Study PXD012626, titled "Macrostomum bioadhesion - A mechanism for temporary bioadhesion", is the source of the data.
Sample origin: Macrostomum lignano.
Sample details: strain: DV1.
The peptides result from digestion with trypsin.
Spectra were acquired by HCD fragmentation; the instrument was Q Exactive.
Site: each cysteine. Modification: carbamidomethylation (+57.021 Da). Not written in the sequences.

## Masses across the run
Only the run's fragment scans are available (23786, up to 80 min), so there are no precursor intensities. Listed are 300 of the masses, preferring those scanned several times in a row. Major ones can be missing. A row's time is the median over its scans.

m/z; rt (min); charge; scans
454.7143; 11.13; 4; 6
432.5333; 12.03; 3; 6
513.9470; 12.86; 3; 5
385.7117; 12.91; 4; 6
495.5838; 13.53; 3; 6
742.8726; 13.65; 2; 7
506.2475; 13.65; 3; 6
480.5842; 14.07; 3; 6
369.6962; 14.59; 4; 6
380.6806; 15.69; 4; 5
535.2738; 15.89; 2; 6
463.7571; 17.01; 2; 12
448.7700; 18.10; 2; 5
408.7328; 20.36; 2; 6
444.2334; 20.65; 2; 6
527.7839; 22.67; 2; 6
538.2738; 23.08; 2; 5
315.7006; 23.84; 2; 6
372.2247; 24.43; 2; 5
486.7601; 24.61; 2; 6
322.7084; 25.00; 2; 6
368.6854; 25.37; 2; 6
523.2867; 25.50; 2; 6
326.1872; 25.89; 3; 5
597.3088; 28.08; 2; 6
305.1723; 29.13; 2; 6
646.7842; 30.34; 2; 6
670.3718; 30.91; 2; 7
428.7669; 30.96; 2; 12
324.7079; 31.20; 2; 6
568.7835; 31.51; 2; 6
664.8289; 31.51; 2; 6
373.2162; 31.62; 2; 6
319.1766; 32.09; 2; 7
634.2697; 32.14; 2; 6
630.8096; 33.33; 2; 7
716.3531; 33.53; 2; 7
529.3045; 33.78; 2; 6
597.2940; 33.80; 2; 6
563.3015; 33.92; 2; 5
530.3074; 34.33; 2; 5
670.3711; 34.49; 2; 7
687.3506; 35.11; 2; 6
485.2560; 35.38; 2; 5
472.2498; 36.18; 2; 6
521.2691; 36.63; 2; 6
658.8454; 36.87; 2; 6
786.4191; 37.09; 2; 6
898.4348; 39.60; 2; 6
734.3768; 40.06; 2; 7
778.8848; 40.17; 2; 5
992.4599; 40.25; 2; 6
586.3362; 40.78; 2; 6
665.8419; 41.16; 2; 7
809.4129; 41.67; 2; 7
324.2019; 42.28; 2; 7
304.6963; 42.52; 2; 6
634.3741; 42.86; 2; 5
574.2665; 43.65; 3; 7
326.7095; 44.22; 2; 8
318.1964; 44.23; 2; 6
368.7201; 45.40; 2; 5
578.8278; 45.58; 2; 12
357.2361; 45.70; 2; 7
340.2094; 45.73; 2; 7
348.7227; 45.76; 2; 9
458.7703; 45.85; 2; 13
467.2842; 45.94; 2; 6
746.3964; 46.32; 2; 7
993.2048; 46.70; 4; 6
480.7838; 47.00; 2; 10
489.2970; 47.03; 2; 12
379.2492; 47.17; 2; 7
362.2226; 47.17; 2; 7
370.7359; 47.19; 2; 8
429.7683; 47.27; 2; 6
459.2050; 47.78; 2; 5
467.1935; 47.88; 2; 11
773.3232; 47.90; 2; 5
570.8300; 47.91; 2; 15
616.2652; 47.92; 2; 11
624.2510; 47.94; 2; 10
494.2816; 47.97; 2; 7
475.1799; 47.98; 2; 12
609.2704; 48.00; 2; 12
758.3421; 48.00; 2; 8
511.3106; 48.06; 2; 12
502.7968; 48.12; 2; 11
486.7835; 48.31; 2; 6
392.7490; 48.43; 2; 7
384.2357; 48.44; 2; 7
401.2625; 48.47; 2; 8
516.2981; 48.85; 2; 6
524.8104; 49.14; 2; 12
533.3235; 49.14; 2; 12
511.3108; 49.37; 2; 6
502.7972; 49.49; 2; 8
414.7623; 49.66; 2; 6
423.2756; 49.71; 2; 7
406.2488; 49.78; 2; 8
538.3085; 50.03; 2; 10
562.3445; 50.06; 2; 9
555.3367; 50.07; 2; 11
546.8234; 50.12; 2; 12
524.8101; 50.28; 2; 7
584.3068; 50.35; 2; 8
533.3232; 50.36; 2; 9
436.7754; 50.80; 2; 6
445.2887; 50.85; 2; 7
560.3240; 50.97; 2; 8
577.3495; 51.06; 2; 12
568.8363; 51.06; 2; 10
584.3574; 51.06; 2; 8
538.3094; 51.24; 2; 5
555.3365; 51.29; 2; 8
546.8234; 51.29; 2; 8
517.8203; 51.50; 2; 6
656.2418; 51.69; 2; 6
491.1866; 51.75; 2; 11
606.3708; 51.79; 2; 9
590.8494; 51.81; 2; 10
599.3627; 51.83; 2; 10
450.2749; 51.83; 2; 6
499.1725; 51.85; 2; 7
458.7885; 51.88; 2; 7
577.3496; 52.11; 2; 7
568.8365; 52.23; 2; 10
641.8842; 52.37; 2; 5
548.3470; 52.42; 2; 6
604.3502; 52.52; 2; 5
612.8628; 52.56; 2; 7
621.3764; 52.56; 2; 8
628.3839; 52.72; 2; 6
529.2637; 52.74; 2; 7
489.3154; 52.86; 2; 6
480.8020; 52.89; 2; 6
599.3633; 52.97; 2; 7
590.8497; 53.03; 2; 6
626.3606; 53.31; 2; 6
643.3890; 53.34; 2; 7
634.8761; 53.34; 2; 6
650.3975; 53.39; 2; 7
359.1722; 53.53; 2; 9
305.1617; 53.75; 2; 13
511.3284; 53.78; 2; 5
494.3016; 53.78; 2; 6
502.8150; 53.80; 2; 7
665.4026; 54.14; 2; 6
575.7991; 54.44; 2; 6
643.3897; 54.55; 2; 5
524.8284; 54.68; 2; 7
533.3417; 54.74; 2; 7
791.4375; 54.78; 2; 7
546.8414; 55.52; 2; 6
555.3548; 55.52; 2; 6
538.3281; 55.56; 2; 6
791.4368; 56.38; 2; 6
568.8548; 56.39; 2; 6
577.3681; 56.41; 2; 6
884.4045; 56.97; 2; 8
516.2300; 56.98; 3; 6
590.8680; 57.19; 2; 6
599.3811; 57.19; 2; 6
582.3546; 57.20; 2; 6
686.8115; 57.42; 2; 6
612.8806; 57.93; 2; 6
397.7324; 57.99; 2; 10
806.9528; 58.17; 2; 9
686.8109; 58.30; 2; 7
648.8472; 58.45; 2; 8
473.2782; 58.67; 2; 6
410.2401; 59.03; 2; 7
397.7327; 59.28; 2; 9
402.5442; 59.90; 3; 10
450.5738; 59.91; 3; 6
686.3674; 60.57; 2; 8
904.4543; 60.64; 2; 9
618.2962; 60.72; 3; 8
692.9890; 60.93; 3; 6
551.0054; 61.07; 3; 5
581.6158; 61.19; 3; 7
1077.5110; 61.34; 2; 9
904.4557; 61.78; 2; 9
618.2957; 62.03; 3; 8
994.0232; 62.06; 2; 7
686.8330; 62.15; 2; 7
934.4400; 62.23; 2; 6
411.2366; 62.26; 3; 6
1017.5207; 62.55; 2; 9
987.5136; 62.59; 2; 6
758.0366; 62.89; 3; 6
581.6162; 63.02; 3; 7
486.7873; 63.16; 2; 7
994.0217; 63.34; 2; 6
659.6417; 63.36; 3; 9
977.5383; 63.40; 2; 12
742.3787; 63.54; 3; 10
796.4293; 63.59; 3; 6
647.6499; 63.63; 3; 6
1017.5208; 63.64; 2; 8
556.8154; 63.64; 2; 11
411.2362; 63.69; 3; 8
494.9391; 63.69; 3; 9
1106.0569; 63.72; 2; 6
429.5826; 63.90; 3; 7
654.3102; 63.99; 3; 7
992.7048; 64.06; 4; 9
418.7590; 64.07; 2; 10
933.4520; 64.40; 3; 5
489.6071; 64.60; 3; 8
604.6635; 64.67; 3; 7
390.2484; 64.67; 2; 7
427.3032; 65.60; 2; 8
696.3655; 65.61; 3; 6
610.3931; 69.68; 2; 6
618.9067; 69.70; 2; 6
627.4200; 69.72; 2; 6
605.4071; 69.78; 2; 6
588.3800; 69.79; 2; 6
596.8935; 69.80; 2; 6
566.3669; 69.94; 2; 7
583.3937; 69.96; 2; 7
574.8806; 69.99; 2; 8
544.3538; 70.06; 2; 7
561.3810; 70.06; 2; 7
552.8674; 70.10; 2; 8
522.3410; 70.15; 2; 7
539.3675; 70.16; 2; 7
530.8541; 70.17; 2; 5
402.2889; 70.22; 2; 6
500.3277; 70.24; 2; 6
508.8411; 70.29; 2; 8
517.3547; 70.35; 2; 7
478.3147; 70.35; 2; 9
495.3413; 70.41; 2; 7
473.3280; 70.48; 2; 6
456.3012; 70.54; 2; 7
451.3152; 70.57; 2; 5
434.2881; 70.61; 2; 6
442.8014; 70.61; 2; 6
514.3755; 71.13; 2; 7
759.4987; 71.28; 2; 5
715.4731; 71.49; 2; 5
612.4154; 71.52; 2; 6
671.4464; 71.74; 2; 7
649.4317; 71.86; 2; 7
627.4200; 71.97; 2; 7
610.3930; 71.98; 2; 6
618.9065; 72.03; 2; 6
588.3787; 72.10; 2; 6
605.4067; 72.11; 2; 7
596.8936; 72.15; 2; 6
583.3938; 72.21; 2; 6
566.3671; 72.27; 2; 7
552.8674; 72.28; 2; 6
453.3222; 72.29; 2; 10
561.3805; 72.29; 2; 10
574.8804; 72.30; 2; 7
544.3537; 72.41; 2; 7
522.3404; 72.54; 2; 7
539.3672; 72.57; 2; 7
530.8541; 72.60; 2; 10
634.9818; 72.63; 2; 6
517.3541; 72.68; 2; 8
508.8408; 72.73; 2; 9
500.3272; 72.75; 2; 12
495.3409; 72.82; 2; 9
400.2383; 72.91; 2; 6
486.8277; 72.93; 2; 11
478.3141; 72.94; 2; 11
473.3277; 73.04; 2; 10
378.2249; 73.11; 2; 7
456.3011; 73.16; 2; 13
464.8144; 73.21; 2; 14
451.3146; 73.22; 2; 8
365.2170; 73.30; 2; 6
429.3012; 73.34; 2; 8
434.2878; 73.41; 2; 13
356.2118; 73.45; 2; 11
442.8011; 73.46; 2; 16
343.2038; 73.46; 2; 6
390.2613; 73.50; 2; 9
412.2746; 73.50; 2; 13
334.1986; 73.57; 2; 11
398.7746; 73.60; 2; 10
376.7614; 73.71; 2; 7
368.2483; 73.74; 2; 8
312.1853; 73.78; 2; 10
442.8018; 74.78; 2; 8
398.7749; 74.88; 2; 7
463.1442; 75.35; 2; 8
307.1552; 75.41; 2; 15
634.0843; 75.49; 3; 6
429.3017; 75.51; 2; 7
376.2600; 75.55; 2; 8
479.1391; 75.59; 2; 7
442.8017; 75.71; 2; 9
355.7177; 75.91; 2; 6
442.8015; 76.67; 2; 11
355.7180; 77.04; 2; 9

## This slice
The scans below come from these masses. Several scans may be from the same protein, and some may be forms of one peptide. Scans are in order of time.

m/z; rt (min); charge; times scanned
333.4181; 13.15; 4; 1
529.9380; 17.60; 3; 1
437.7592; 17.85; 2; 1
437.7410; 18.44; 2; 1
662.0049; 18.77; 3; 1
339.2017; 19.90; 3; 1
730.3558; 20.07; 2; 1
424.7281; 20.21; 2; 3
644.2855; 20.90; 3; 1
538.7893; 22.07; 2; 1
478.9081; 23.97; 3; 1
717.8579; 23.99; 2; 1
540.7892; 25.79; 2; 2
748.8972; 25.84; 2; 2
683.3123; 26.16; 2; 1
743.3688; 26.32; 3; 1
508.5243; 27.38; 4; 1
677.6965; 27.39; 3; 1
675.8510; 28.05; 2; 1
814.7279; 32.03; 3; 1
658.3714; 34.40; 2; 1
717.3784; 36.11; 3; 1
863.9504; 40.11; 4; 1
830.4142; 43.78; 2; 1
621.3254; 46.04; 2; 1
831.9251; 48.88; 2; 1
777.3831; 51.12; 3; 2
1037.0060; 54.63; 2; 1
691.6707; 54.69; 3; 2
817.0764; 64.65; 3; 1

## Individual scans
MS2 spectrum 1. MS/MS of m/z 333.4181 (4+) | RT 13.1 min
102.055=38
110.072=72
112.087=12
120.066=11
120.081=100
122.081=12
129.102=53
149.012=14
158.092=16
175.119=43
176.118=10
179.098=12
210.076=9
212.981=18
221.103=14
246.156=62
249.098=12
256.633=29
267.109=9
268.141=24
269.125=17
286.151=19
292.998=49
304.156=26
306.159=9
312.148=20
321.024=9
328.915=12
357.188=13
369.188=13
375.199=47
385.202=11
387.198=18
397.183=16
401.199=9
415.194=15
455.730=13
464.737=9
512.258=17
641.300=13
Annotation: y1 175.12; y2 246.16; y3 375.20; y4 512.26; y4²⁺ 256.63; y5 641.30; y6²⁺ 385.20; y7³⁺ 306.16; b2 286.15; b3 415.19; y1-NH3 158.09; y3-H2O 357.19; y3-H2O²⁺ 179.10; y5-H2O²⁺ 312.15; b2-H2O 268.14; b2-NH3 269.13; b3-H2O 397.18; a1 102.06; a3 387.20; precursor-H2O⁴⁺ 328.92; int. EH-H2O 249.10; int. EH 267.11; immonium H 110.07; immonium R-NH3 112.09; immonium F 120.08
Top hit: EREFKEHEAR (confidence 99%)
Source protein: V-type proton ATPase subunit G (BOX15_Mlig008207g1, A0A267DRM6)

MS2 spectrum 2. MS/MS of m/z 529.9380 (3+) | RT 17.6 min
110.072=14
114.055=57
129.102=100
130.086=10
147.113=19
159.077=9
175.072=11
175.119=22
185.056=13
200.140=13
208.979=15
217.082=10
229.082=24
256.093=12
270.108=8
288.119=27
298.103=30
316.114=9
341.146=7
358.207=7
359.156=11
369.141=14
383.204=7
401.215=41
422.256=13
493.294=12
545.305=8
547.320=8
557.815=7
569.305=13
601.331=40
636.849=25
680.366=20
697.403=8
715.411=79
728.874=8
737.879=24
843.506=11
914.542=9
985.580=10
Annotation: y1 147.11; y6 547.32; y8 715.41; y8²⁺ 358.21; y9 843.51; y9²⁺ 422.26; y10 914.54; y11 985.58; y11²⁺ 493.29; y12²⁺ 557.82; y13²⁺ 601.33; y14²⁺ 636.85; y15²⁺ 680.37; y16²⁺ 737.88; b1 114.06; b2 229.08; b3 316.11; y1-H2O 129.10; y1-NH3 130.09; y8-H2O 697.40; y16-H2O²⁺ 728.87; b3-H2O 298.10; b4-H2O 369.14; a3 288.12; int. SA 159.08; int. AK 200.14; int. SE 217.08; int. ASEA 359.16
Top hit: (+42.01)-ADSASEAAKPATGGGKK (confidence 99%)
Source protein: RRM domain-containing protein (BOX15_Mlig012539g2, A0A267G2Y4)

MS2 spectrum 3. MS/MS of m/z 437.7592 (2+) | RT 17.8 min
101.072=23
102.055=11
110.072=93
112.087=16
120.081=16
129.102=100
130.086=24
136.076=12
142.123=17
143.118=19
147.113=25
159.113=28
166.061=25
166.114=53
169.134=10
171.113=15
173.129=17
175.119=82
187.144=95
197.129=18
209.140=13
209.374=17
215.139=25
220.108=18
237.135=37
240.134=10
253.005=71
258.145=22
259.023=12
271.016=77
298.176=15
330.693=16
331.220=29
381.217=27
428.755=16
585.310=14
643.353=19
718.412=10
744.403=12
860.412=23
Annotation: y1 175.12; y2 331.22; y5²⁺ 330.69; y6²⁺ 381.22; b2 215.14; y5-NH3 643.35; y6-NH3 744.40; b2-H2O 197.13; b3-H2O 298.18; a2 187.14; precursor-H2O²⁺ 428.76; immonium R-NH3 112.09
Top hit: LTTIDRR (confidence 75%)
Source protein: ShKT domain-containing protein (A0A1I8IW12), if the peptide is right

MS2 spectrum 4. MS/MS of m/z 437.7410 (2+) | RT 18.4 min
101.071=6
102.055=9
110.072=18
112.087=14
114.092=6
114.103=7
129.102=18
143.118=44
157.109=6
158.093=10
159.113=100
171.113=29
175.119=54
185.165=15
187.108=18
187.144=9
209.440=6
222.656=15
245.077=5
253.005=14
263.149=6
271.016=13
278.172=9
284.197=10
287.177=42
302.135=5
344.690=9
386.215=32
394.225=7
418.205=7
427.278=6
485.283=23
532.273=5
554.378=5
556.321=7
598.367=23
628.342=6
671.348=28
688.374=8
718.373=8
Annotation: y1 175.12; y4²⁺ 287.18; y5 688.37; y5²⁺ 344.69; y6²⁺ 394.23; b2 187.11; b3 302.14; y1-H2O 157.11; y1-NH3 158.09; y3-NH3 427.28; y4-NH3 556.32; y4-H2O²⁺ 278.17; y5-NH3 671.35; a2 159.11; int. DE 245.08; immonium E 102.06; immonium R-NH3 112.09
Top hit: SVDELRR (confidence 95%)
Source protein: RPN13_C domain-containing protein (A0A1I8J7K0)

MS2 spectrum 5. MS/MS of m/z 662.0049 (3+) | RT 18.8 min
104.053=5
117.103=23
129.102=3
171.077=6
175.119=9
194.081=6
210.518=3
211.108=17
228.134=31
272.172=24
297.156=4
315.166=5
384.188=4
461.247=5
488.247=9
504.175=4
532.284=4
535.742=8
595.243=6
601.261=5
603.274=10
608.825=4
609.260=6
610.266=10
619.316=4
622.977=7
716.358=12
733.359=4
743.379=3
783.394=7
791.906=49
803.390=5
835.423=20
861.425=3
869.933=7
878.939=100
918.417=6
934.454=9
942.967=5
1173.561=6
Annotation: y1 175.12; y5 461.25; y6 532.28; y7 619.32; y8 733.36; y10 861.43; y14 1173.56; y17²⁺ 743.38; y18²⁺ 791.91; y19²⁺ 835.42; y20²⁺ 878.94; y21²⁺ 942.97; b2 228.13; b3 315.17; b20²⁺ 869.93; y18-NH3²⁺ 783.39; y21-NH3²⁺ 934.45; b2-NH3 211.11; b3-H2O 297.16; b4-H2O 384.19
Top hit: VQSSPGVRPAGSGANSAASGAR (confidence 99%)
Source protein: RPN13_C domain-containing protein (A0A1I8J7K0)

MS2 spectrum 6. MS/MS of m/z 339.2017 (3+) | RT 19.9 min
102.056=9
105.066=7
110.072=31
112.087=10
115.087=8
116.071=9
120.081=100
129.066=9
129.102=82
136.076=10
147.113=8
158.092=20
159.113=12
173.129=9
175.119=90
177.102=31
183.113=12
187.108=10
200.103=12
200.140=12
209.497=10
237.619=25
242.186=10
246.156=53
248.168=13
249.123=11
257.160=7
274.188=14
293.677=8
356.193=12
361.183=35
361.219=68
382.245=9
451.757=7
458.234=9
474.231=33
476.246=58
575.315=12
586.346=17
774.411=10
Annotation: y1 175.12; y2 274.19; y3 361.22; y4 476.25; y5 575.32; y7 774.41; y8²⁺ 451.76; b2 242.19; y1-NH3 158.09; y2-NH3 257.16; y4-H2O 458.23; immonium R-NH3 112.09
Top hit: LKAQVDSVR (confidence 99%)
Source protein: Transcription factor BTF3 (BOX15_Mlig001463g4, A0A267E5I4)

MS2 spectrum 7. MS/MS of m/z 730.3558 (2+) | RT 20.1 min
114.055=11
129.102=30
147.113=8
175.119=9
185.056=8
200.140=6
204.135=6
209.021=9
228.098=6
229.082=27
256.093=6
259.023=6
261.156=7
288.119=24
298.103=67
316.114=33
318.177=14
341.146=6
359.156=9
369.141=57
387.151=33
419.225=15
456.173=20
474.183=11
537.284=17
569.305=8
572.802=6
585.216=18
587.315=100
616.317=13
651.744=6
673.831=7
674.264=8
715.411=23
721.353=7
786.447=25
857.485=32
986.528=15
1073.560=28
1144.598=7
Against scan 2, the neutral mass is about 128.10 Da lighter. Recurring here: scan 2's b1, b2, b3 and y1. Moved by the same mass: scan 2's y6 to 419.23 (y5 here), y8 to 587.32 (y7 here), y9 to 715.41 (y8 here), y10 to 786.45 (y9 here), y11 to 857.49 (y10 here).
Annotation: y1 147.11; y2 204.14; y3 261.16; y4 318.18; y5 419.23; y7 587.32; y8 715.41; y9 786.45; y10 857.49; y11 986.53; y12 1073.56; y12²⁺ 537.28; y13 1144.60; y13²⁺ 572.80; y14²⁺ 616.32; y15²⁺ 673.83; b1 114.06; b2 229.08; b3 316.11; b4 387.15; b5 474.18; b7 674.26; y1-H2O 129.10; y7-H2O 569.31; b3-H2O 298.10; b4-H2O 369.14; b5-H2O 456.17; b6-H2O 585.22; a3 288.12; a4 359.16; precursor-H2O²⁺ 721.35; int. AK 200.14
Top hit: (+42.01)-ADSASEAAKPATGGGK (confidence 99%)
Source protein: RRM domain-containing protein (BOX15_Mlig012539g2, A0A267G2Y4)

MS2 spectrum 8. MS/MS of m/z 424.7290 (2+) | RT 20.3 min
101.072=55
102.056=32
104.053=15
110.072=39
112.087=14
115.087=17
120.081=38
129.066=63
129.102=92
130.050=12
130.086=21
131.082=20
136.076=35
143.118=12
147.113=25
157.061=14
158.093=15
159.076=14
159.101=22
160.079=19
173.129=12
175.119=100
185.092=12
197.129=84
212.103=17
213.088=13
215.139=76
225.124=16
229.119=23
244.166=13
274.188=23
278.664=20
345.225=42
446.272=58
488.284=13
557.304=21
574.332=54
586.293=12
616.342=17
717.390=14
Annotation: none
Top hit: unassigned

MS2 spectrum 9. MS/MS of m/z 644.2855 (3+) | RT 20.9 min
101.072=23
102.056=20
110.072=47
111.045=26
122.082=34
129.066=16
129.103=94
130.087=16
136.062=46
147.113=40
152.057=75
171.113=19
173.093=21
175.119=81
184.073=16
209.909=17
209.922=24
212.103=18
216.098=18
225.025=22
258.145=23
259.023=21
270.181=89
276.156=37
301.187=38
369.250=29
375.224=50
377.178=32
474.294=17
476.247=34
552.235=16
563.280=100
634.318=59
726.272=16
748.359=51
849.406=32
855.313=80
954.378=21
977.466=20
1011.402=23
Annotation: y1 175.12; y3 377.18; y4 476.25; y5 563.28; y6 634.32; y7 748.36; y8 849.41; y10 977.47; b2 173.09; b7 726.27; b8 855.31; b9 954.38; b10 1011.40; int. GA-CO 101.07; int. GA 129.07; int. TN 216.10; int. ASV 258.15; immonium E 102.06; immonium H 110.07
Top hit: TAEHDDGEVGATNASVSDR (confidence 99%)
Source protein: Uncharacterized protein (BOX15_Mlig022520g1, A0A267E942)

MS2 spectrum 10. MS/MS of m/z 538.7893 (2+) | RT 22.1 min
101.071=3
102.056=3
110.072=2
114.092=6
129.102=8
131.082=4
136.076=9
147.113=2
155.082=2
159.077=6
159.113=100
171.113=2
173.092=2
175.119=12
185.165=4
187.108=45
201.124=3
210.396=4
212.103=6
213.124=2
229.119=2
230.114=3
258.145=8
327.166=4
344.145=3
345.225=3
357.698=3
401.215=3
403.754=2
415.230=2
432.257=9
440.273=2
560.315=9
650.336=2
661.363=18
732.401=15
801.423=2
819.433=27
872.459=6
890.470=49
Annotation: y1 175.12; y3 345.23; y4 432.26; y5 560.32; y6 661.36; y7 732.40; y8 819.43; y9 890.47; b2 187.11; b3 258.15; y4-NH3 415.23; y7-H2O²⁺ 357.70; y8-H2O 801.42; y8-H2O²⁺ 401.22; y9-H2O 872.46; b4-H2O 327.17; a2 159.11; int. AS-CO 131.08; int. AT-H2O 155.08; int. AS 159.08; int. VA 171.11; int. AT 173.09; int. TQ-H2O 212.10; int. TQ 230.11; immonium Q 101.07
Top hit: SVASATQSGIR (confidence 99%)
Source protein: Uncharacterized protein (BOX15_Mlig008221g3, A0A267E287)

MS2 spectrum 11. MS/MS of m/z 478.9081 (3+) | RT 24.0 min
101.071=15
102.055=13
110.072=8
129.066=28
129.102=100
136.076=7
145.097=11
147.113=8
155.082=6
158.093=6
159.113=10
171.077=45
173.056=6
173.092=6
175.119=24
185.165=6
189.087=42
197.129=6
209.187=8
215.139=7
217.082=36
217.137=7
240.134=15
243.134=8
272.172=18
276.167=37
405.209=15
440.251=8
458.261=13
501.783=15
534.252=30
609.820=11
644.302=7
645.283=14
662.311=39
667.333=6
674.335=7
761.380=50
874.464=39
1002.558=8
Annotation: y1 175.12; y2 276.17; y3 405.21; y4 534.25; y5 662.31; y6 761.38; y7 874.46; y8 1002.56; y8²⁺ 501.78; y10²⁺ 609.82; y11²⁺ 667.33; b2 217.08; b6 674.34; y1-NH3 158.09; y5-H2O 644.30; y5-NH3 645.28; a2 189.09; int. SEKL 458.26; immonium Q 101.07; immonium E 102.06
Top hit: TDSEKLVQEETR (confidence 99%)
Source protein: V-type proton ATPase subunit G (BOX15_Mlig008207g1, A0A267DRM6)

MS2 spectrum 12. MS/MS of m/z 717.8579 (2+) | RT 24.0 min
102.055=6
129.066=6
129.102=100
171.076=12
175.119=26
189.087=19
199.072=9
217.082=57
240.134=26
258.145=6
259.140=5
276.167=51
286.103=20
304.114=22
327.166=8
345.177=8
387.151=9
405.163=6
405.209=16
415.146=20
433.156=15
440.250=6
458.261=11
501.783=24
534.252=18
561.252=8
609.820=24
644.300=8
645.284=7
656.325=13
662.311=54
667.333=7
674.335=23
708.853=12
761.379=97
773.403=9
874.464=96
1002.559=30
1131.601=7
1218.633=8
The same neutral mass as scan 11, at another charge and at about the same time. The peaks in common include scan 11's y4, y5, y6, y7, y8, y8²⁺, y10²⁺ and y11²⁺.
Annotation: y1 175.12; y2 276.17; y3 405.21; y4 534.25; y5 662.31; y6 761.38; y7 874.46; y8 1002.56; y8²⁺ 501.78; y9 1131.60; y10 1218.63; y10²⁺ 609.82; y11²⁺ 667.33; b2 217.08; b3 304.11; b4 433.16; b5 561.25; b6 674.34; b7 773.40; y2-NH3 259.14; y5-H2O 644.30; y5-NH3 645.28; b2-H2O 199.07; b3-H2O 286.10; b4-H2O 415.15; b6-H2O 656.33; a2 189.09; a4 405.16; precursor-H2O²⁺ 708.85; int. EK-H2O 240.13; int. EK 258.15; int. SEK-H2O 327.17; int. SEK 345.18; int. QEE 387.15; int. SEKL 458.26; immonium E 102.06
Top hit: TDSEKLVQEETR (confidence 99%)
Source protein: V-type proton ATPase subunit G (BOX15_Mlig008207g1, A0A267DRM6)

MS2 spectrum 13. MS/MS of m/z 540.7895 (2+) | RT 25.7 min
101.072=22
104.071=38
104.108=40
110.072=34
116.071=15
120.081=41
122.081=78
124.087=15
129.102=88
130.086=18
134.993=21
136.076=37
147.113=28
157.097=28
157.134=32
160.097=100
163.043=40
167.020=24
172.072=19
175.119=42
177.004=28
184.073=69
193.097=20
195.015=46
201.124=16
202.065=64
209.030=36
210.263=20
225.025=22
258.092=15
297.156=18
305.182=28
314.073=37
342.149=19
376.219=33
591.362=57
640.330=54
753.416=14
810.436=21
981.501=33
Annotation: y1 147.11; y3 305.18; y4 376.22; y6 640.33; y7 753.42; y8 810.44; y10 981.50; b2 157.10; y1-NH3 130.09; a2 129.10; immonium Y 136.08
Top hit: VGNGLTYAGTK (confidence 99%)
Source protein: ShKT domain-containing protein (A0A1I8IW12)

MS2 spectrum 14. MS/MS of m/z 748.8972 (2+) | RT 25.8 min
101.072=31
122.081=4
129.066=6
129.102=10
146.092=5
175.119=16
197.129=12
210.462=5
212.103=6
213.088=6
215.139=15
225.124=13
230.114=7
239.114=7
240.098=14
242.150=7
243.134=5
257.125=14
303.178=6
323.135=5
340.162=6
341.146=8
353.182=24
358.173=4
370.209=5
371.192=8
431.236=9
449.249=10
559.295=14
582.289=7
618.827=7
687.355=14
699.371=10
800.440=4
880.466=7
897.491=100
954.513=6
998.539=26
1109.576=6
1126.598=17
Annotation: y1 175.12; y2 303.18; y3 431.24; y4 559.30; y5 687.36; y6 800.44; y7 897.49; y7²⁺ 449.25; y8 998.54; y9 1126.60; b2 243.13; b3 371.19; y7-NH3 880.47; y9-NH3 1109.58; y10-H2O²⁺ 618.83; b2-H2O 225.12; b3-H2O 353.18; b5-H2O 582.29; a2 215.14; int. QT-H2O 212.10; int. QT 230.11; int. LQ 242.15; int. QQ 257.13; int. QQT-H2O 340.16; int. QQT 358.17; int. LQQ 370.21; immonium Q 101.07
Top hit: ELQQTPLQQQQR (confidence 99%)
Source protein: RPN13_C domain-containing protein (A0A1I8J7K0)

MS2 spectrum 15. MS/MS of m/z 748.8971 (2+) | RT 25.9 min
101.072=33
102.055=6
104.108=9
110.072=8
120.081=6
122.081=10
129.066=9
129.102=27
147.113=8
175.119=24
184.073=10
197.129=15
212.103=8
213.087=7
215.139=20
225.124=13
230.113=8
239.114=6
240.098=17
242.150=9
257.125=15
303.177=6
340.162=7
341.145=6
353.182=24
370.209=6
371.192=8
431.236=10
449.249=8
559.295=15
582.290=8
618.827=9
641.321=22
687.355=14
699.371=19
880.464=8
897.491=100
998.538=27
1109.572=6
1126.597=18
The same precursor as scan 14 and at about the same time. Recurring here: that scan's y2, y3, y4, y5, y7, y7²⁺, y8 and y9.
Annotation: y1 175.12; y2 303.18; y3 431.24; y4 559.30; y5 687.36; y7 897.49; y7²⁺ 449.25; y8 998.54; y9 1126.60; b3 371.19; y7-NH3 880.46; y9-NH3 1109.57; y10-H2O²⁺ 618.83; b2-H2O 225.12; b3-H2O 353.18; b5-H2O 582.29; a1 102.06; a2 215.14; int. QT-H2O 212.10; int. QT 230.11; int. LQ 242.15; int. QQ 257.13; int. LQQ 370.21; immonium Q 101.07
Top hit: ELQQTPLQQQQR (confidence 99%)
Source protein: RPN13_C domain-containing protein (A0A1I8J7K0)

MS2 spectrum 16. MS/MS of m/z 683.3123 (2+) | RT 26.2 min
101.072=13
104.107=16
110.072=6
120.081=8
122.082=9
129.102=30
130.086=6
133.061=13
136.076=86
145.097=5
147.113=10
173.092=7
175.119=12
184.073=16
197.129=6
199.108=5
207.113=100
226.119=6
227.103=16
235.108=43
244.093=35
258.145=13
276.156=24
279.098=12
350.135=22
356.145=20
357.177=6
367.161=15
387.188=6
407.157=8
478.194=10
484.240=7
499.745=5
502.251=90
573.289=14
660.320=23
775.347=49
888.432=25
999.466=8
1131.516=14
Annotation: y1 147.11; y2 276.16; y4 502.25; y5 573.29; y6 660.32; y7 775.35; y8 888.43; y10 1131.52; b2 235.11; b3 350.14; b4 478.19; y1-H2O 129.10; y1-NH3 130.09; y2-H2O 258.15; y3-H2O 387.19; y4-H2O 484.24; y9-NH3 999.47; y9-H2O²⁺ 499.75; a2 207.11; int. PE-CO 199.11; int. PE 227.10; int. DQ 244.09; int. YD 279.10; int. PEE 356.15; int. DQI 357.18; int. YDQ 407.16; immonium Q 101.07; immonium Y 136.08
Top hit: AYDQIDSAPEEK (confidence 99%)
Source protein: Elongation factor Tu (A0A1I8HY64)

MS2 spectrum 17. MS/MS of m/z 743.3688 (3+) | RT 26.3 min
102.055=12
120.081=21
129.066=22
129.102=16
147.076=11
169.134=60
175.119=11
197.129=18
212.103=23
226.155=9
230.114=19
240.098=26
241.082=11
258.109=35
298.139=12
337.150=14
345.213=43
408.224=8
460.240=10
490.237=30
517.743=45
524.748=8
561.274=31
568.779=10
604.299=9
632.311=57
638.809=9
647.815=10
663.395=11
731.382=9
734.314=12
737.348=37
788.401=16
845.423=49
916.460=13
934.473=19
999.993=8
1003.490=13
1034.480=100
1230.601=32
Annotation: y1 175.12; y6 490.24; y7 561.27; y8 632.31; y9 731.38; y10 788.40; y11 845.42; y12 916.46; y13 1003.49; y22²⁺ 934.47; y23²⁺ 999.99; b2 230.11; b2-H2O 212.10; b11-H2O²⁺ 568.78; b12-H2O²⁺ 604.30; b13-H2O²⁺ 647.82; immonium E 102.06
Top hit: QTMPERPATAAASAGGVAAGSGGGR (confidence 90%)
Source protein: RPN13_C domain-containing protein (A0A1I8J7K0)

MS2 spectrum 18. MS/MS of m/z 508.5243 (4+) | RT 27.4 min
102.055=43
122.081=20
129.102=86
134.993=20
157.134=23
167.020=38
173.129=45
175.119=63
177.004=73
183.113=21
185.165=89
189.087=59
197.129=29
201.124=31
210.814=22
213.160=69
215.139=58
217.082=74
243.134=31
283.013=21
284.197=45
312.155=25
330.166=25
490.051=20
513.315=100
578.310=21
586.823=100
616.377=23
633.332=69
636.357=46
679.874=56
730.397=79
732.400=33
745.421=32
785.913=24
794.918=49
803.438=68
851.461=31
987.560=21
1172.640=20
Annotation: y1 175.12; y5 616.38; y6 745.42; y8 987.56; y10 1172.64; y10²⁺ 586.82; y11²⁺ 636.36; y12²⁺ 679.87; y13²⁺ 730.40; y14²⁺ 794.92; y15²⁺ 851.46; b2 201.12; b3 330.17; y10-NH3²⁺ 578.31; y14-H2O²⁺ 785.91; b2-H2O 183.11; b3-H2O 312.16; a2 173.13; immonium E 102.06
Top hit: LSELETSVGQNKEEAIKR (confidence 99%)
Source protein: V-type proton ATPase subunit G (BOX15_Mlig008207g1, A0A267DRM6)
Probable second peptide in the scan: VLAVSAASAAR [z=2] - b2 213.16; b3 284.20; y7 633.33; y8 732.40; y9 803.44

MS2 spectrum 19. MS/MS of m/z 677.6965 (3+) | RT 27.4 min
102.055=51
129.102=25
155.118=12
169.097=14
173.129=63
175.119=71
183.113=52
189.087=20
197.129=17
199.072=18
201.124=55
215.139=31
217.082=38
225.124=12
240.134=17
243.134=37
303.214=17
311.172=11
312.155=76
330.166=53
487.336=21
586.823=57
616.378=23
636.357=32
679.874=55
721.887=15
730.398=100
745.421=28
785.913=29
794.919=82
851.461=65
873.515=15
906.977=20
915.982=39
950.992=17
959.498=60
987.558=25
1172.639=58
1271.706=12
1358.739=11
The same neutral mass as scan 18, in a different charge state and at about the same time. Recurring here: scan 18's y8, y10, y10²⁺, y11²⁺, y12²⁺, y13²⁺, y14²⁺ and y15²⁺.
Annotation: y1 175.12; y2 303.21; y4 487.34; y5 616.38; y6 745.42; y7 873.52; y8 987.56; y10 1172.64; y10²⁺ 586.82; y11 1271.71; y11²⁺ 636.36; y12 1358.74; y12²⁺ 679.87; y13²⁺ 730.40; y14²⁺ 794.92; y15²⁺ 851.46; y16²⁺ 915.98; y17²⁺ 959.50; b2 201.12; b3 330.17; y13-NH3²⁺ 721.89; y14-H2O²⁺ 785.91; y16-H2O²⁺ 906.98; y17-NH3²⁺ 950.99; b2-H2O 183.11; b3-H2O 312.16; a2 173.13; int. TS 189.09; int. SE-H2O 199.07; int. EL-CO 215.14; int. SE 217.08; int. EL-H2O 225.12; int. EL 243.13; immonium E 102.06
Top hit: LSELETSVGQNKEEAIKR (confidence 99%)
Source protein: V-type proton ATPase subunit G (BOX15_Mlig008207g1, A0A267DRM6)

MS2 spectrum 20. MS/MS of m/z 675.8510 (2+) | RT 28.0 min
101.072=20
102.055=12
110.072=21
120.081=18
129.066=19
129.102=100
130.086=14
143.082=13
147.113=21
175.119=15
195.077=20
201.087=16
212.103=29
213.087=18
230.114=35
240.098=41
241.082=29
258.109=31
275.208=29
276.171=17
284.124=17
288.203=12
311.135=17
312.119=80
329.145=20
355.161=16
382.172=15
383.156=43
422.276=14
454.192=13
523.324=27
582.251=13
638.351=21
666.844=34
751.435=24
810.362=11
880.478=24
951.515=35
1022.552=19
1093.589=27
Annotation: y1 147.11; y2 275.21; y3 422.28; y4 523.32; y5 638.35; y6 751.44; y7 880.48; y8 951.52; y9 1022.55; y10 1093.59; b2 258.11; b3 329.15; y1-H2O 129.10; y1-NH3 130.09; b2-H2O 240.10; b2-NH3 241.08; b3-H2O 311.14; b3-NH3 312.12; b4-H2O 382.17; b4-NH3 383.16; b5-NH3 454.19; b6-H2O 582.25; b8-H2O 810.36; a1 101.07; a2 230.11; precursor-H2O²⁺ 666.84; int. AA 143.08; int. EA 201.09; int. FK 276.17; immonium E 102.06; immonium F 120.08
Top hit: QEAAAEIDTFKK (confidence 99%)
Source protein: V-type proton ATPase subunit G (BOX15_Mlig008207g1, A0A267DRM6)

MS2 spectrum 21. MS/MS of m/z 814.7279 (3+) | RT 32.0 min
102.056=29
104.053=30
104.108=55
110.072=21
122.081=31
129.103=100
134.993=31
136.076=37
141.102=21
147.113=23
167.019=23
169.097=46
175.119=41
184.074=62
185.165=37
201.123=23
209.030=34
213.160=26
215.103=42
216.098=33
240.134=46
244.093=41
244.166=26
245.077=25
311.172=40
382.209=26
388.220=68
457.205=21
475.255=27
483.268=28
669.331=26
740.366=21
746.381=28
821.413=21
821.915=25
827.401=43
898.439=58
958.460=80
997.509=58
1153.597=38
Annotation: y1 147.11; y4 388.22; y5 475.26; y7 669.33; y8 740.37; y9 827.40; y10 898.44; y11 997.51; y13 1153.60; y18²⁺ 821.41; b2 215.10; y1-H2O 129.10; int. SAG 216.10; int. NENV 457.21; immonium E 102.06; immonium H 110.07; y18²⁺ M+1 821.92
Top hit: VDENENVTNTTAGVVASAGHSPGSK as its M+1 isotope (confidence 85%)
Source protein: RRM domain-containing protein (BOX15_Mlig012539g2, A0A267G2Y4)

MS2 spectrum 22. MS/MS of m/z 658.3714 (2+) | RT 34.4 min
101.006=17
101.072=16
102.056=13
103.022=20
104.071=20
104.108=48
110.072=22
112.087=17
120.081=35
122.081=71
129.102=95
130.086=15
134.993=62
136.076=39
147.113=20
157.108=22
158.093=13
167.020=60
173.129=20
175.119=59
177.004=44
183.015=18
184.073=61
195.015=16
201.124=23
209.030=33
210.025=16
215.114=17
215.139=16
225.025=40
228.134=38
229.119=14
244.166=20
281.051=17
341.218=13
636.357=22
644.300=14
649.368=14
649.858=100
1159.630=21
Annotation: y1 175.12; y10 1159.63; b5 644.30; y1-H2O 157.11; y1-NH3 158.09; y2-NH3 215.11; precursor-H2O²⁺ 649.37; precursor-NH3²⁺ 649.86; immonium Q 101.07; immonium E 102.06; immonium R-NH3 112.09
Top hit: RQETEILTLGR (confidence 90%)
Source protein: PCI domain-containing protein (A0A1I8JIN2)

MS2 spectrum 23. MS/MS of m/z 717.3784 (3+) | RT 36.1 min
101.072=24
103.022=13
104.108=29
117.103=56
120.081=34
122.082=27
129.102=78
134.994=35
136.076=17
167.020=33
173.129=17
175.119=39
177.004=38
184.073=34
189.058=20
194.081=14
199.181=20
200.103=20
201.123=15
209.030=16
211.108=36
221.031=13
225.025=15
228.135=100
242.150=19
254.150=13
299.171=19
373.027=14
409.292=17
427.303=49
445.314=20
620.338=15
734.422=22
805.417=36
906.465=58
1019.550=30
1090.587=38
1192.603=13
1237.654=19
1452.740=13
Annotation: y1 175.12; y5 620.34; y7 805.42; y8 906.47; y9 1019.55; y10 1090.59; y11 1237.65; y13 1452.74; b2 228.14; b3 299.17; b2-NH3 211.11; immonium Q 101.07; immonium F 120.08
Top hit: VQASLQANTFAITGQSETKR (confidence 99%)
Source protein: Transcription factor BTF3 (BOX15_Mlig001463g4, A0A267E5I4)

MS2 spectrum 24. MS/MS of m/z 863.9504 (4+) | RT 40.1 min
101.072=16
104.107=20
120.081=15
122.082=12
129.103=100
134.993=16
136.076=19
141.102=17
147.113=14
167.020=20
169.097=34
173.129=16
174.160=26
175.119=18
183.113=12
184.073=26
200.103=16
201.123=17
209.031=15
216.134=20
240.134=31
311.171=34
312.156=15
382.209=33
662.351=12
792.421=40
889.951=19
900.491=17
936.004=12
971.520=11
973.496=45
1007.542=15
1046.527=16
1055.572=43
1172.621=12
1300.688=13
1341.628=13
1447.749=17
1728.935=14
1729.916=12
Annotation: y1 175.12; y6 662.35; y9 973.50; y11 1172.62; y13 1300.69; y14 1447.75; y17 1728.94; y18²⁺ 900.49; y19²⁺ 936.00; y20²⁺ 971.52; y22²⁺ 1055.57; b2 216.13; b14 1341.63; int. GAA 200.10; int. APA 240.13; int. APAA 311.17; int. PVD 312.16; int. PAAAA 382.21; immonium Q 101.07; immonium F 120.08
Top hit: SKPPAESTDSAAQAPAAAAPAIFGAAKPVDTASVER as its M+2 isotope (confidence 90%)
Source protein: RRM domain-containing protein (BOX15_Mlig012539g2, A0A267G2Y4)

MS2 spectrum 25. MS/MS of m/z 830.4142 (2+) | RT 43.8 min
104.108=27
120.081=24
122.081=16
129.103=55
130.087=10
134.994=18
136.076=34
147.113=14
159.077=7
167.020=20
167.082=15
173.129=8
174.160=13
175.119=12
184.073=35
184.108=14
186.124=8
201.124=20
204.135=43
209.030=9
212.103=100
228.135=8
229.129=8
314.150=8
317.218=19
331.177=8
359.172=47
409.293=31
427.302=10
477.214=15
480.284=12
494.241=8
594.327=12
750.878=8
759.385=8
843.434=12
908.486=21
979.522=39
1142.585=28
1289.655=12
Annotation: y1 147.11; y2 204.14; y3 317.22; y4 480.28; y5 594.33; y8 908.49; y9 979.52; y10 1142.59; y11 1289.66; y13²⁺ 750.88; b2 159.08; y1-H2O 129.10; y1-NH3 130.09; y2-H2O 186.12; a3 228.14; int. PNF 359.17; immonium F 120.08; immonium Y 136.08
Top hit: ASPNFYASNLNYIGK as its M+1 isotope (confidence 99%)
Source protein: Regulator of microtubule dynamics protein 1 (BOX15_Mlig023913g1, A0A267EID1)

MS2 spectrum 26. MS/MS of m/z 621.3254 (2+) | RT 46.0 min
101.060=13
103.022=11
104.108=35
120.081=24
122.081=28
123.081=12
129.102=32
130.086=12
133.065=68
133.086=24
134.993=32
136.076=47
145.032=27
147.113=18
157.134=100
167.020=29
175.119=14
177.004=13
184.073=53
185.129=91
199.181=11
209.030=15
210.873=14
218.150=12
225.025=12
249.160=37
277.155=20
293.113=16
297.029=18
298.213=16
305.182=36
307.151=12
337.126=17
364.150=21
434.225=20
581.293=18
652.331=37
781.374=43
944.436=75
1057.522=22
Annotation: y1 147.11; y2 218.15; y3 305.18; y4 434.23; y5 581.29; y6 652.33; y7 781.37; y8 944.44; y9 1057.52; b2 185.13; b3 298.21; y1-H2O 129.10; y1-NH3 130.09; a2 157.13; int. IY-CO 249.16; int. IY 277.16; int. YE 293.11; int. YEA 364.15; immonium F 120.08; immonium Y 136.08
Top hit: ALIYEAFESAK (confidence 99%)
Source protein: Regulator of microtubule dynamics protein 1 (BOX15_Mlig023913g1, A0A267EID1)

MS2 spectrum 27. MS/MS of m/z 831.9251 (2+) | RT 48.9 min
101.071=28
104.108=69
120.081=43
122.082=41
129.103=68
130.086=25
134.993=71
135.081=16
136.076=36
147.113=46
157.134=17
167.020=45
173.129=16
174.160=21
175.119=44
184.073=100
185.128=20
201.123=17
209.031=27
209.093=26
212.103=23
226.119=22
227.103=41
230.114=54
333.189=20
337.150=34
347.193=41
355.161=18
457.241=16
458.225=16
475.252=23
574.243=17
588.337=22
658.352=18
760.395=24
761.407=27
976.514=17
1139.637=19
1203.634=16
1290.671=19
Annotation: y1 147.11; y3 347.19; y4 475.25; y5 588.34; y8 976.51; y11 1203.63; y12 1290.67; y14²⁺ 760.40; b6 574.24; y1-H2O 129.10; y1-NH3 130.09; y4-H2O 457.24; y4-NH3 458.23; y11-CH4SO 1139.64; b2-H2O 227.10; b3-H2O 355.16; immonium Q 101.07
Top hit: (+42.01)-TTQSGGIQM(+15.99)LLQAEK (confidence 99%)
Source protein: V-type proton ATPase subunit G (BOX15_Mlig008207g1, A0A267DRM6)

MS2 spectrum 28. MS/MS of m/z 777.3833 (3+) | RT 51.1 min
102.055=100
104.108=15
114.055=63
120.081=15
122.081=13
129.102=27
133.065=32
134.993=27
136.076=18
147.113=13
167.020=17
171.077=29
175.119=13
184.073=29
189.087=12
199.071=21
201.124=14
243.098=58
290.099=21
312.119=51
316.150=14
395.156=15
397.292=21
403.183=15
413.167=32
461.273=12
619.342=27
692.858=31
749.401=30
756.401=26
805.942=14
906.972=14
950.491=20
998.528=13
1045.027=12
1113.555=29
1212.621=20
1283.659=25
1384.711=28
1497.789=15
Annotation: y1 147.11; y4 461.27; y6 619.34; y7 756.40; y9 998.53; y10 1113.56; y11 1212.62; y12 1283.66; y13 1384.71; y13²⁺ 692.86; y14 1497.79; y14²⁺ 749.40; y15²⁺ 805.94; y17²⁺ 906.97; y18²⁺ 950.49; b1 114.06; b2 243.10; y1-H2O 129.10; b3-H2O 312.12; b4-H2O 413.17; int. ST-H2O 171.08; int. ST 189.09; int. SSD 290.10; int. SDI 316.15; int. SSDI 403.18; immonium E 102.06
Top hit: (+42.01)-AESTSSDILTAVDELHSAGKEK (confidence 99%)
Source protein: Regulator of microtubule dynamics protein 1 (BOX15_Mlig023913g1, A0A267EID1)

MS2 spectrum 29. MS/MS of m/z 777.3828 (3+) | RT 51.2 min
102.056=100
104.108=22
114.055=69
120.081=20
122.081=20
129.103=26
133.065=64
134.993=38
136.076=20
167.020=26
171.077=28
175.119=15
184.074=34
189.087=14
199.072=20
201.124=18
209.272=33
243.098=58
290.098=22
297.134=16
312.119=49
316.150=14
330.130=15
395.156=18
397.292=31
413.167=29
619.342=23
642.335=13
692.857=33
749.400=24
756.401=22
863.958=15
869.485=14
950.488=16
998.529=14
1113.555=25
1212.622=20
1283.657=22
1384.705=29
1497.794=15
The same precursor as scan 28 and at about the same time. Shared peaks include scan 28's y10, y11, y12, y13, y13²⁺, y14, y14²⁺ and y18²⁺.
Annotation: y6 619.34; y7 756.40; y8 869.49; y9 998.53; y10 1113.56; y11 1212.62; y12 1283.66; y12²⁺ 642.34; y13 1384.71; y13²⁺ 692.86; y14 1497.79; y14²⁺ 749.40; y18²⁺ 950.49; b1 114.06; b2 243.10; b3 330.13; y1-H2O 129.10; b3-H2O 312.12; b4-H2O 413.17; int. ST-H2O 171.08; int. ST 189.09; int. SSD 290.10; int. SDI 316.15; immonium E 102.06
Top hit: (+42.01)-AESTSSDILTAVDELHSAGKEK (confidence 99%)
Source protein: Regulator of microtubule dynamics protein 1 (BOX15_Mlig023913g1, A0A267EID1)

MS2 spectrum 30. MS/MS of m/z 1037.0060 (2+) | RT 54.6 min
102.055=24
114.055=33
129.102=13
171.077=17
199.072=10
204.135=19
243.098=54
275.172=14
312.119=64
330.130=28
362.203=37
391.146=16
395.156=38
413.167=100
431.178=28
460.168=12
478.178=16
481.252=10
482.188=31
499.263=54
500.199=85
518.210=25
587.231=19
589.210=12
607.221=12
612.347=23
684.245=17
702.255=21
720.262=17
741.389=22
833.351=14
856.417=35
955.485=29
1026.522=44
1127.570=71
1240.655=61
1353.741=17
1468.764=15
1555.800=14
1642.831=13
Relative to scan 29, the neutral mass is about 257.13 Da lighter. Recurring here: that scan's b1, b2 and b3. Moved by the same mass: that scan's y6 to 362.20 (y4 here), y7 to 499.26 (y5 here), y8 to 612.35 (y6 here), y9 to 741.39 (y7 here), y10 to 856.42 (y8 here).
Annotation: y2 204.14; y3 275.17; y4 362.20; y5 499.26; y6 612.35; y7 741.39; y8 856.42; y9 955.49; y10 1026.52; y11 1127.57; y12 1240.66; y13 1353.74; y14 1468.76; y15 1555.80; y16 1642.83; b1 114.06; b2 243.10; b3 330.13; b4 431.18; b5 518.21; b7 720.26; b8 833.35; y1-H2O 129.10; y5-H2O 481.25; b3-H2O 312.12; b4-H2O 413.17; b5-H2O 500.20; b6-H2O 587.23; b7-H2O 702.26; int. TSSD 391.15; immonium E 102.06
Top hit: (+42.01)-AESTSSDILTAVDELHSAGK (confidence 99%)
Source protein: Regulator of microtubule dynamics protein 1 (BOX15_Mlig023913g1, A0A267EID1)

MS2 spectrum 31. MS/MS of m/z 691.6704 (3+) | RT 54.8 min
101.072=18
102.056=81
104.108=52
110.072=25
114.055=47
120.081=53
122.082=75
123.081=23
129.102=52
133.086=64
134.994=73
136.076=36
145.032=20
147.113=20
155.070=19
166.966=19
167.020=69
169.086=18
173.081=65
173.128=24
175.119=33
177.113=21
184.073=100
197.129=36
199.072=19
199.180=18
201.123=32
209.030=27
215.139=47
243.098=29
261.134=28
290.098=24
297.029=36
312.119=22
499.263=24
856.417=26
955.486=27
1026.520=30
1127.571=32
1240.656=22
Same neutral mass as scan 30, in a different charge state and at about the same time. Recurring here: scan 30's b1, b2, y5, y8, y9, y10, y11 and y12.
Annotation: y1 147.11; y5 499.26; y8 856.42; y9 955.49; y10 1026.52; y11 1127.57; y12 1240.66; b1 114.06; b2 243.10; y1-H2O 129.10; b3-H2O 312.12; int. SSD 290.10; immonium E 102.06; immonium H 110.07
Top hit: (+42.01)-AESTSSDILTAVDELHSAGK (confidence 90%)
Source protein: Regulator of microtubule dynamics protein 1 (BOX15_Mlig023913g1, A0A267EID1)

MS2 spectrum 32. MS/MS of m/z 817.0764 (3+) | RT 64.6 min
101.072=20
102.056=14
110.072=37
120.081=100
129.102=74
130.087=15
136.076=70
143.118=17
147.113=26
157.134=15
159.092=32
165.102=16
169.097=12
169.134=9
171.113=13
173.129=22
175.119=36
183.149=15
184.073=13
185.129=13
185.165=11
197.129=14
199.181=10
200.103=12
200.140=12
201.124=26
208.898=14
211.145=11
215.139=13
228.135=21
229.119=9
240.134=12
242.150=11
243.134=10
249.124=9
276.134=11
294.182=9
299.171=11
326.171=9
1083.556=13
Annotation: y1 175.12; b2 171.11; b3 228.14; b4 299.17; a2 143.12; a3 200.14; immonium Q 101.07; immonium E 102.06
Top hit: AVGAVETLVSSLASAADQTSEEASR (confidence 45%); LADPKLHEFEQM(+15.99)DGVLRCFK (confidence 10%)
Source protein: PCI domain-containing protein (A0A1I8JIN2), if the peptide is right

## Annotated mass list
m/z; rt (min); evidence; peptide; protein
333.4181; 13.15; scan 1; EREFKEHEAR; V-type proton ATPase subunit G (A0A267DRM6)
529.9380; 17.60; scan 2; (+42.01)-ADSASEAAKPATGGGKK; RRM domain-containing protein (A0A267G2Y4)
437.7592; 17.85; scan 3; LTTIDRR (uncertain); ShKT domain-containing protein (A0A1I8IW12), if the peptide is right
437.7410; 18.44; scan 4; SVDELRR; RPN13_C domain-containing protein (A0A1I8J7K0)
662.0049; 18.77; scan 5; VQSSPGVRPAGSGANSAASGAR; RPN13_C domain-containing protein (A0A1I8J7K0)
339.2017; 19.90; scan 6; LKAQVDSVR; Transcription factor BTF3 (A0A267E5I4)
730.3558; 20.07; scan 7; (+42.01)-ADSASEAAKPATGGGK; RRM domain-containing protein (A0A267G2Y4)
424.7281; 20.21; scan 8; no label; -
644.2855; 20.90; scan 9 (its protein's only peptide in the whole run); TAEHDDGEVGATNASVSDR; Uncharacterized protein (A0A267E942) (rests on one peptide)
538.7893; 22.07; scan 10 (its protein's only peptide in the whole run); SVASATQSGIR; Uncharacterized protein (A0A267E287) (rests on one peptide)
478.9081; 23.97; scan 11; TDSEKLVQEETR; V-type proton ATPase subunit G (A0A267DRM6)
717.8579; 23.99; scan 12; TDSEKLVQEETR; V-type proton ATPase subunit G (A0A267DRM6)
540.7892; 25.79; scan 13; VGNGLTYAGTK; ShKT domain-containing protein (A0A1I8IW12)
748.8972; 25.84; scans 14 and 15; ELQQTPLQQQQR; RPN13_C domain-containing protein (A0A1I8J7K0)
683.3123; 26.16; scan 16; AYDQIDSAPEEK; Elongation factor Tu (A0A1I8HY64)
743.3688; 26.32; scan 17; QTMPERPATAAASAGGVAAGSGGGR; RPN13_C domain-containing protein (A0A1I8J7K0)
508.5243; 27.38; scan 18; LSELETSVGQNKEEAIKR; V-type proton ATPase subunit G (A0A267DRM6)
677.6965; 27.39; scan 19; LSELETSVGQNKEEAIKR; V-type proton ATPase subunit G (A0A267DRM6)
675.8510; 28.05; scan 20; QEAAAEIDTFKK; V-type proton ATPase subunit G (A0A267DRM6)
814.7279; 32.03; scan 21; VDENENVTNTTAGVVASAGHSPGSK as its M+1 isotope; RRM domain-containing protein (A0A267G2Y4)
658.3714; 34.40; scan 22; RQETEILTLGR; PCI domain-containing protein (A0A1I8JIN2)
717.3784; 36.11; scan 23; VQASLQANTFAITGQSETKR; Transcription factor BTF3 (A0A267E5I4)
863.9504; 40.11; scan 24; SKPPAESTDSAAQAPAAAAPAIFGAAKPVDTASVER as its M+2 isotope; RRM domain-containing protein (A0A267G2Y4)
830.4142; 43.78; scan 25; ASPNFYASNLNYIGK as its M+1 isotope; Regulator of microtubule dynamics protein 1 (A0A267EID1)
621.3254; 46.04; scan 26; ALIYEAFESAK; Regulator of microtubule dynamics protein 1 (A0A267EID1)
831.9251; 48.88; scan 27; (+42.01)-TTQSGGIQM(+15.99)LLQAEK; V-type proton ATPase subunit G (A0A267DRM6)
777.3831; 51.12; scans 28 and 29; (+42.01)-AESTSSDILTAVDELHSAGKEK; Regulator of microtubule dynamics protein 1 (A0A267EID1)
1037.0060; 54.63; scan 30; (+42.01)-AESTSSDILTAVDELHSAGK; Regulator of microtubule dynamics protein 1 (A0A267EID1)
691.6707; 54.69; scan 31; (+42.01)-AESTSSDILTAVDELHSAGK; Regulator of microtubule dynamics protein 1 (A0A267EID1)
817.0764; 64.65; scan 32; AVGAVETLVSSLASAADQTSEEASR (only a guess); PCI domain-containing protein (A0A1I8JIN2), if the peptide is right

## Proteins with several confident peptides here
- Scans 1, 11, 12, 18, 19, 20 and 27: 5 peptides of V-type proton ATPase subunit G (BOX15_Mlig008207g1, A0A267DRM6). These scans cover residues 2-16, 38-49, 52-61, 67-78 and 81-98 of its 116 residues.
- Scans 2, 7, 21 and 24: 4 peptides of RRM domain-containing protein (BOX15_Mlig012539g2, A0A267G2Y4). These scans cover residues 12-28, 510-545 and 582-606 of its 838 residues.
- Scans 4, 5, 14, 15 and 17: 4 peptides of RPN13_C domain-containing protein (A0A1I8J7K0). These scans cover residues 238-296 and 369-375 of its 466 residues.
- Scans 6 and 23: 2 peptides of Transcription factor BTF3 (BOX15_Mlig001463g4, A0A267E5I4). These scans cover residues 19-27 and 87-106 of its 183 residues.
- Scans 25, 26, 28, 29, 30 and 31: 4 peptides of Regulator of microtubule dynamics protein 1 (BOX15_Mlig023913g1, A0A267EID1). These scans cover residues 11-32, 75-85 and 188-202 of its 244 residues.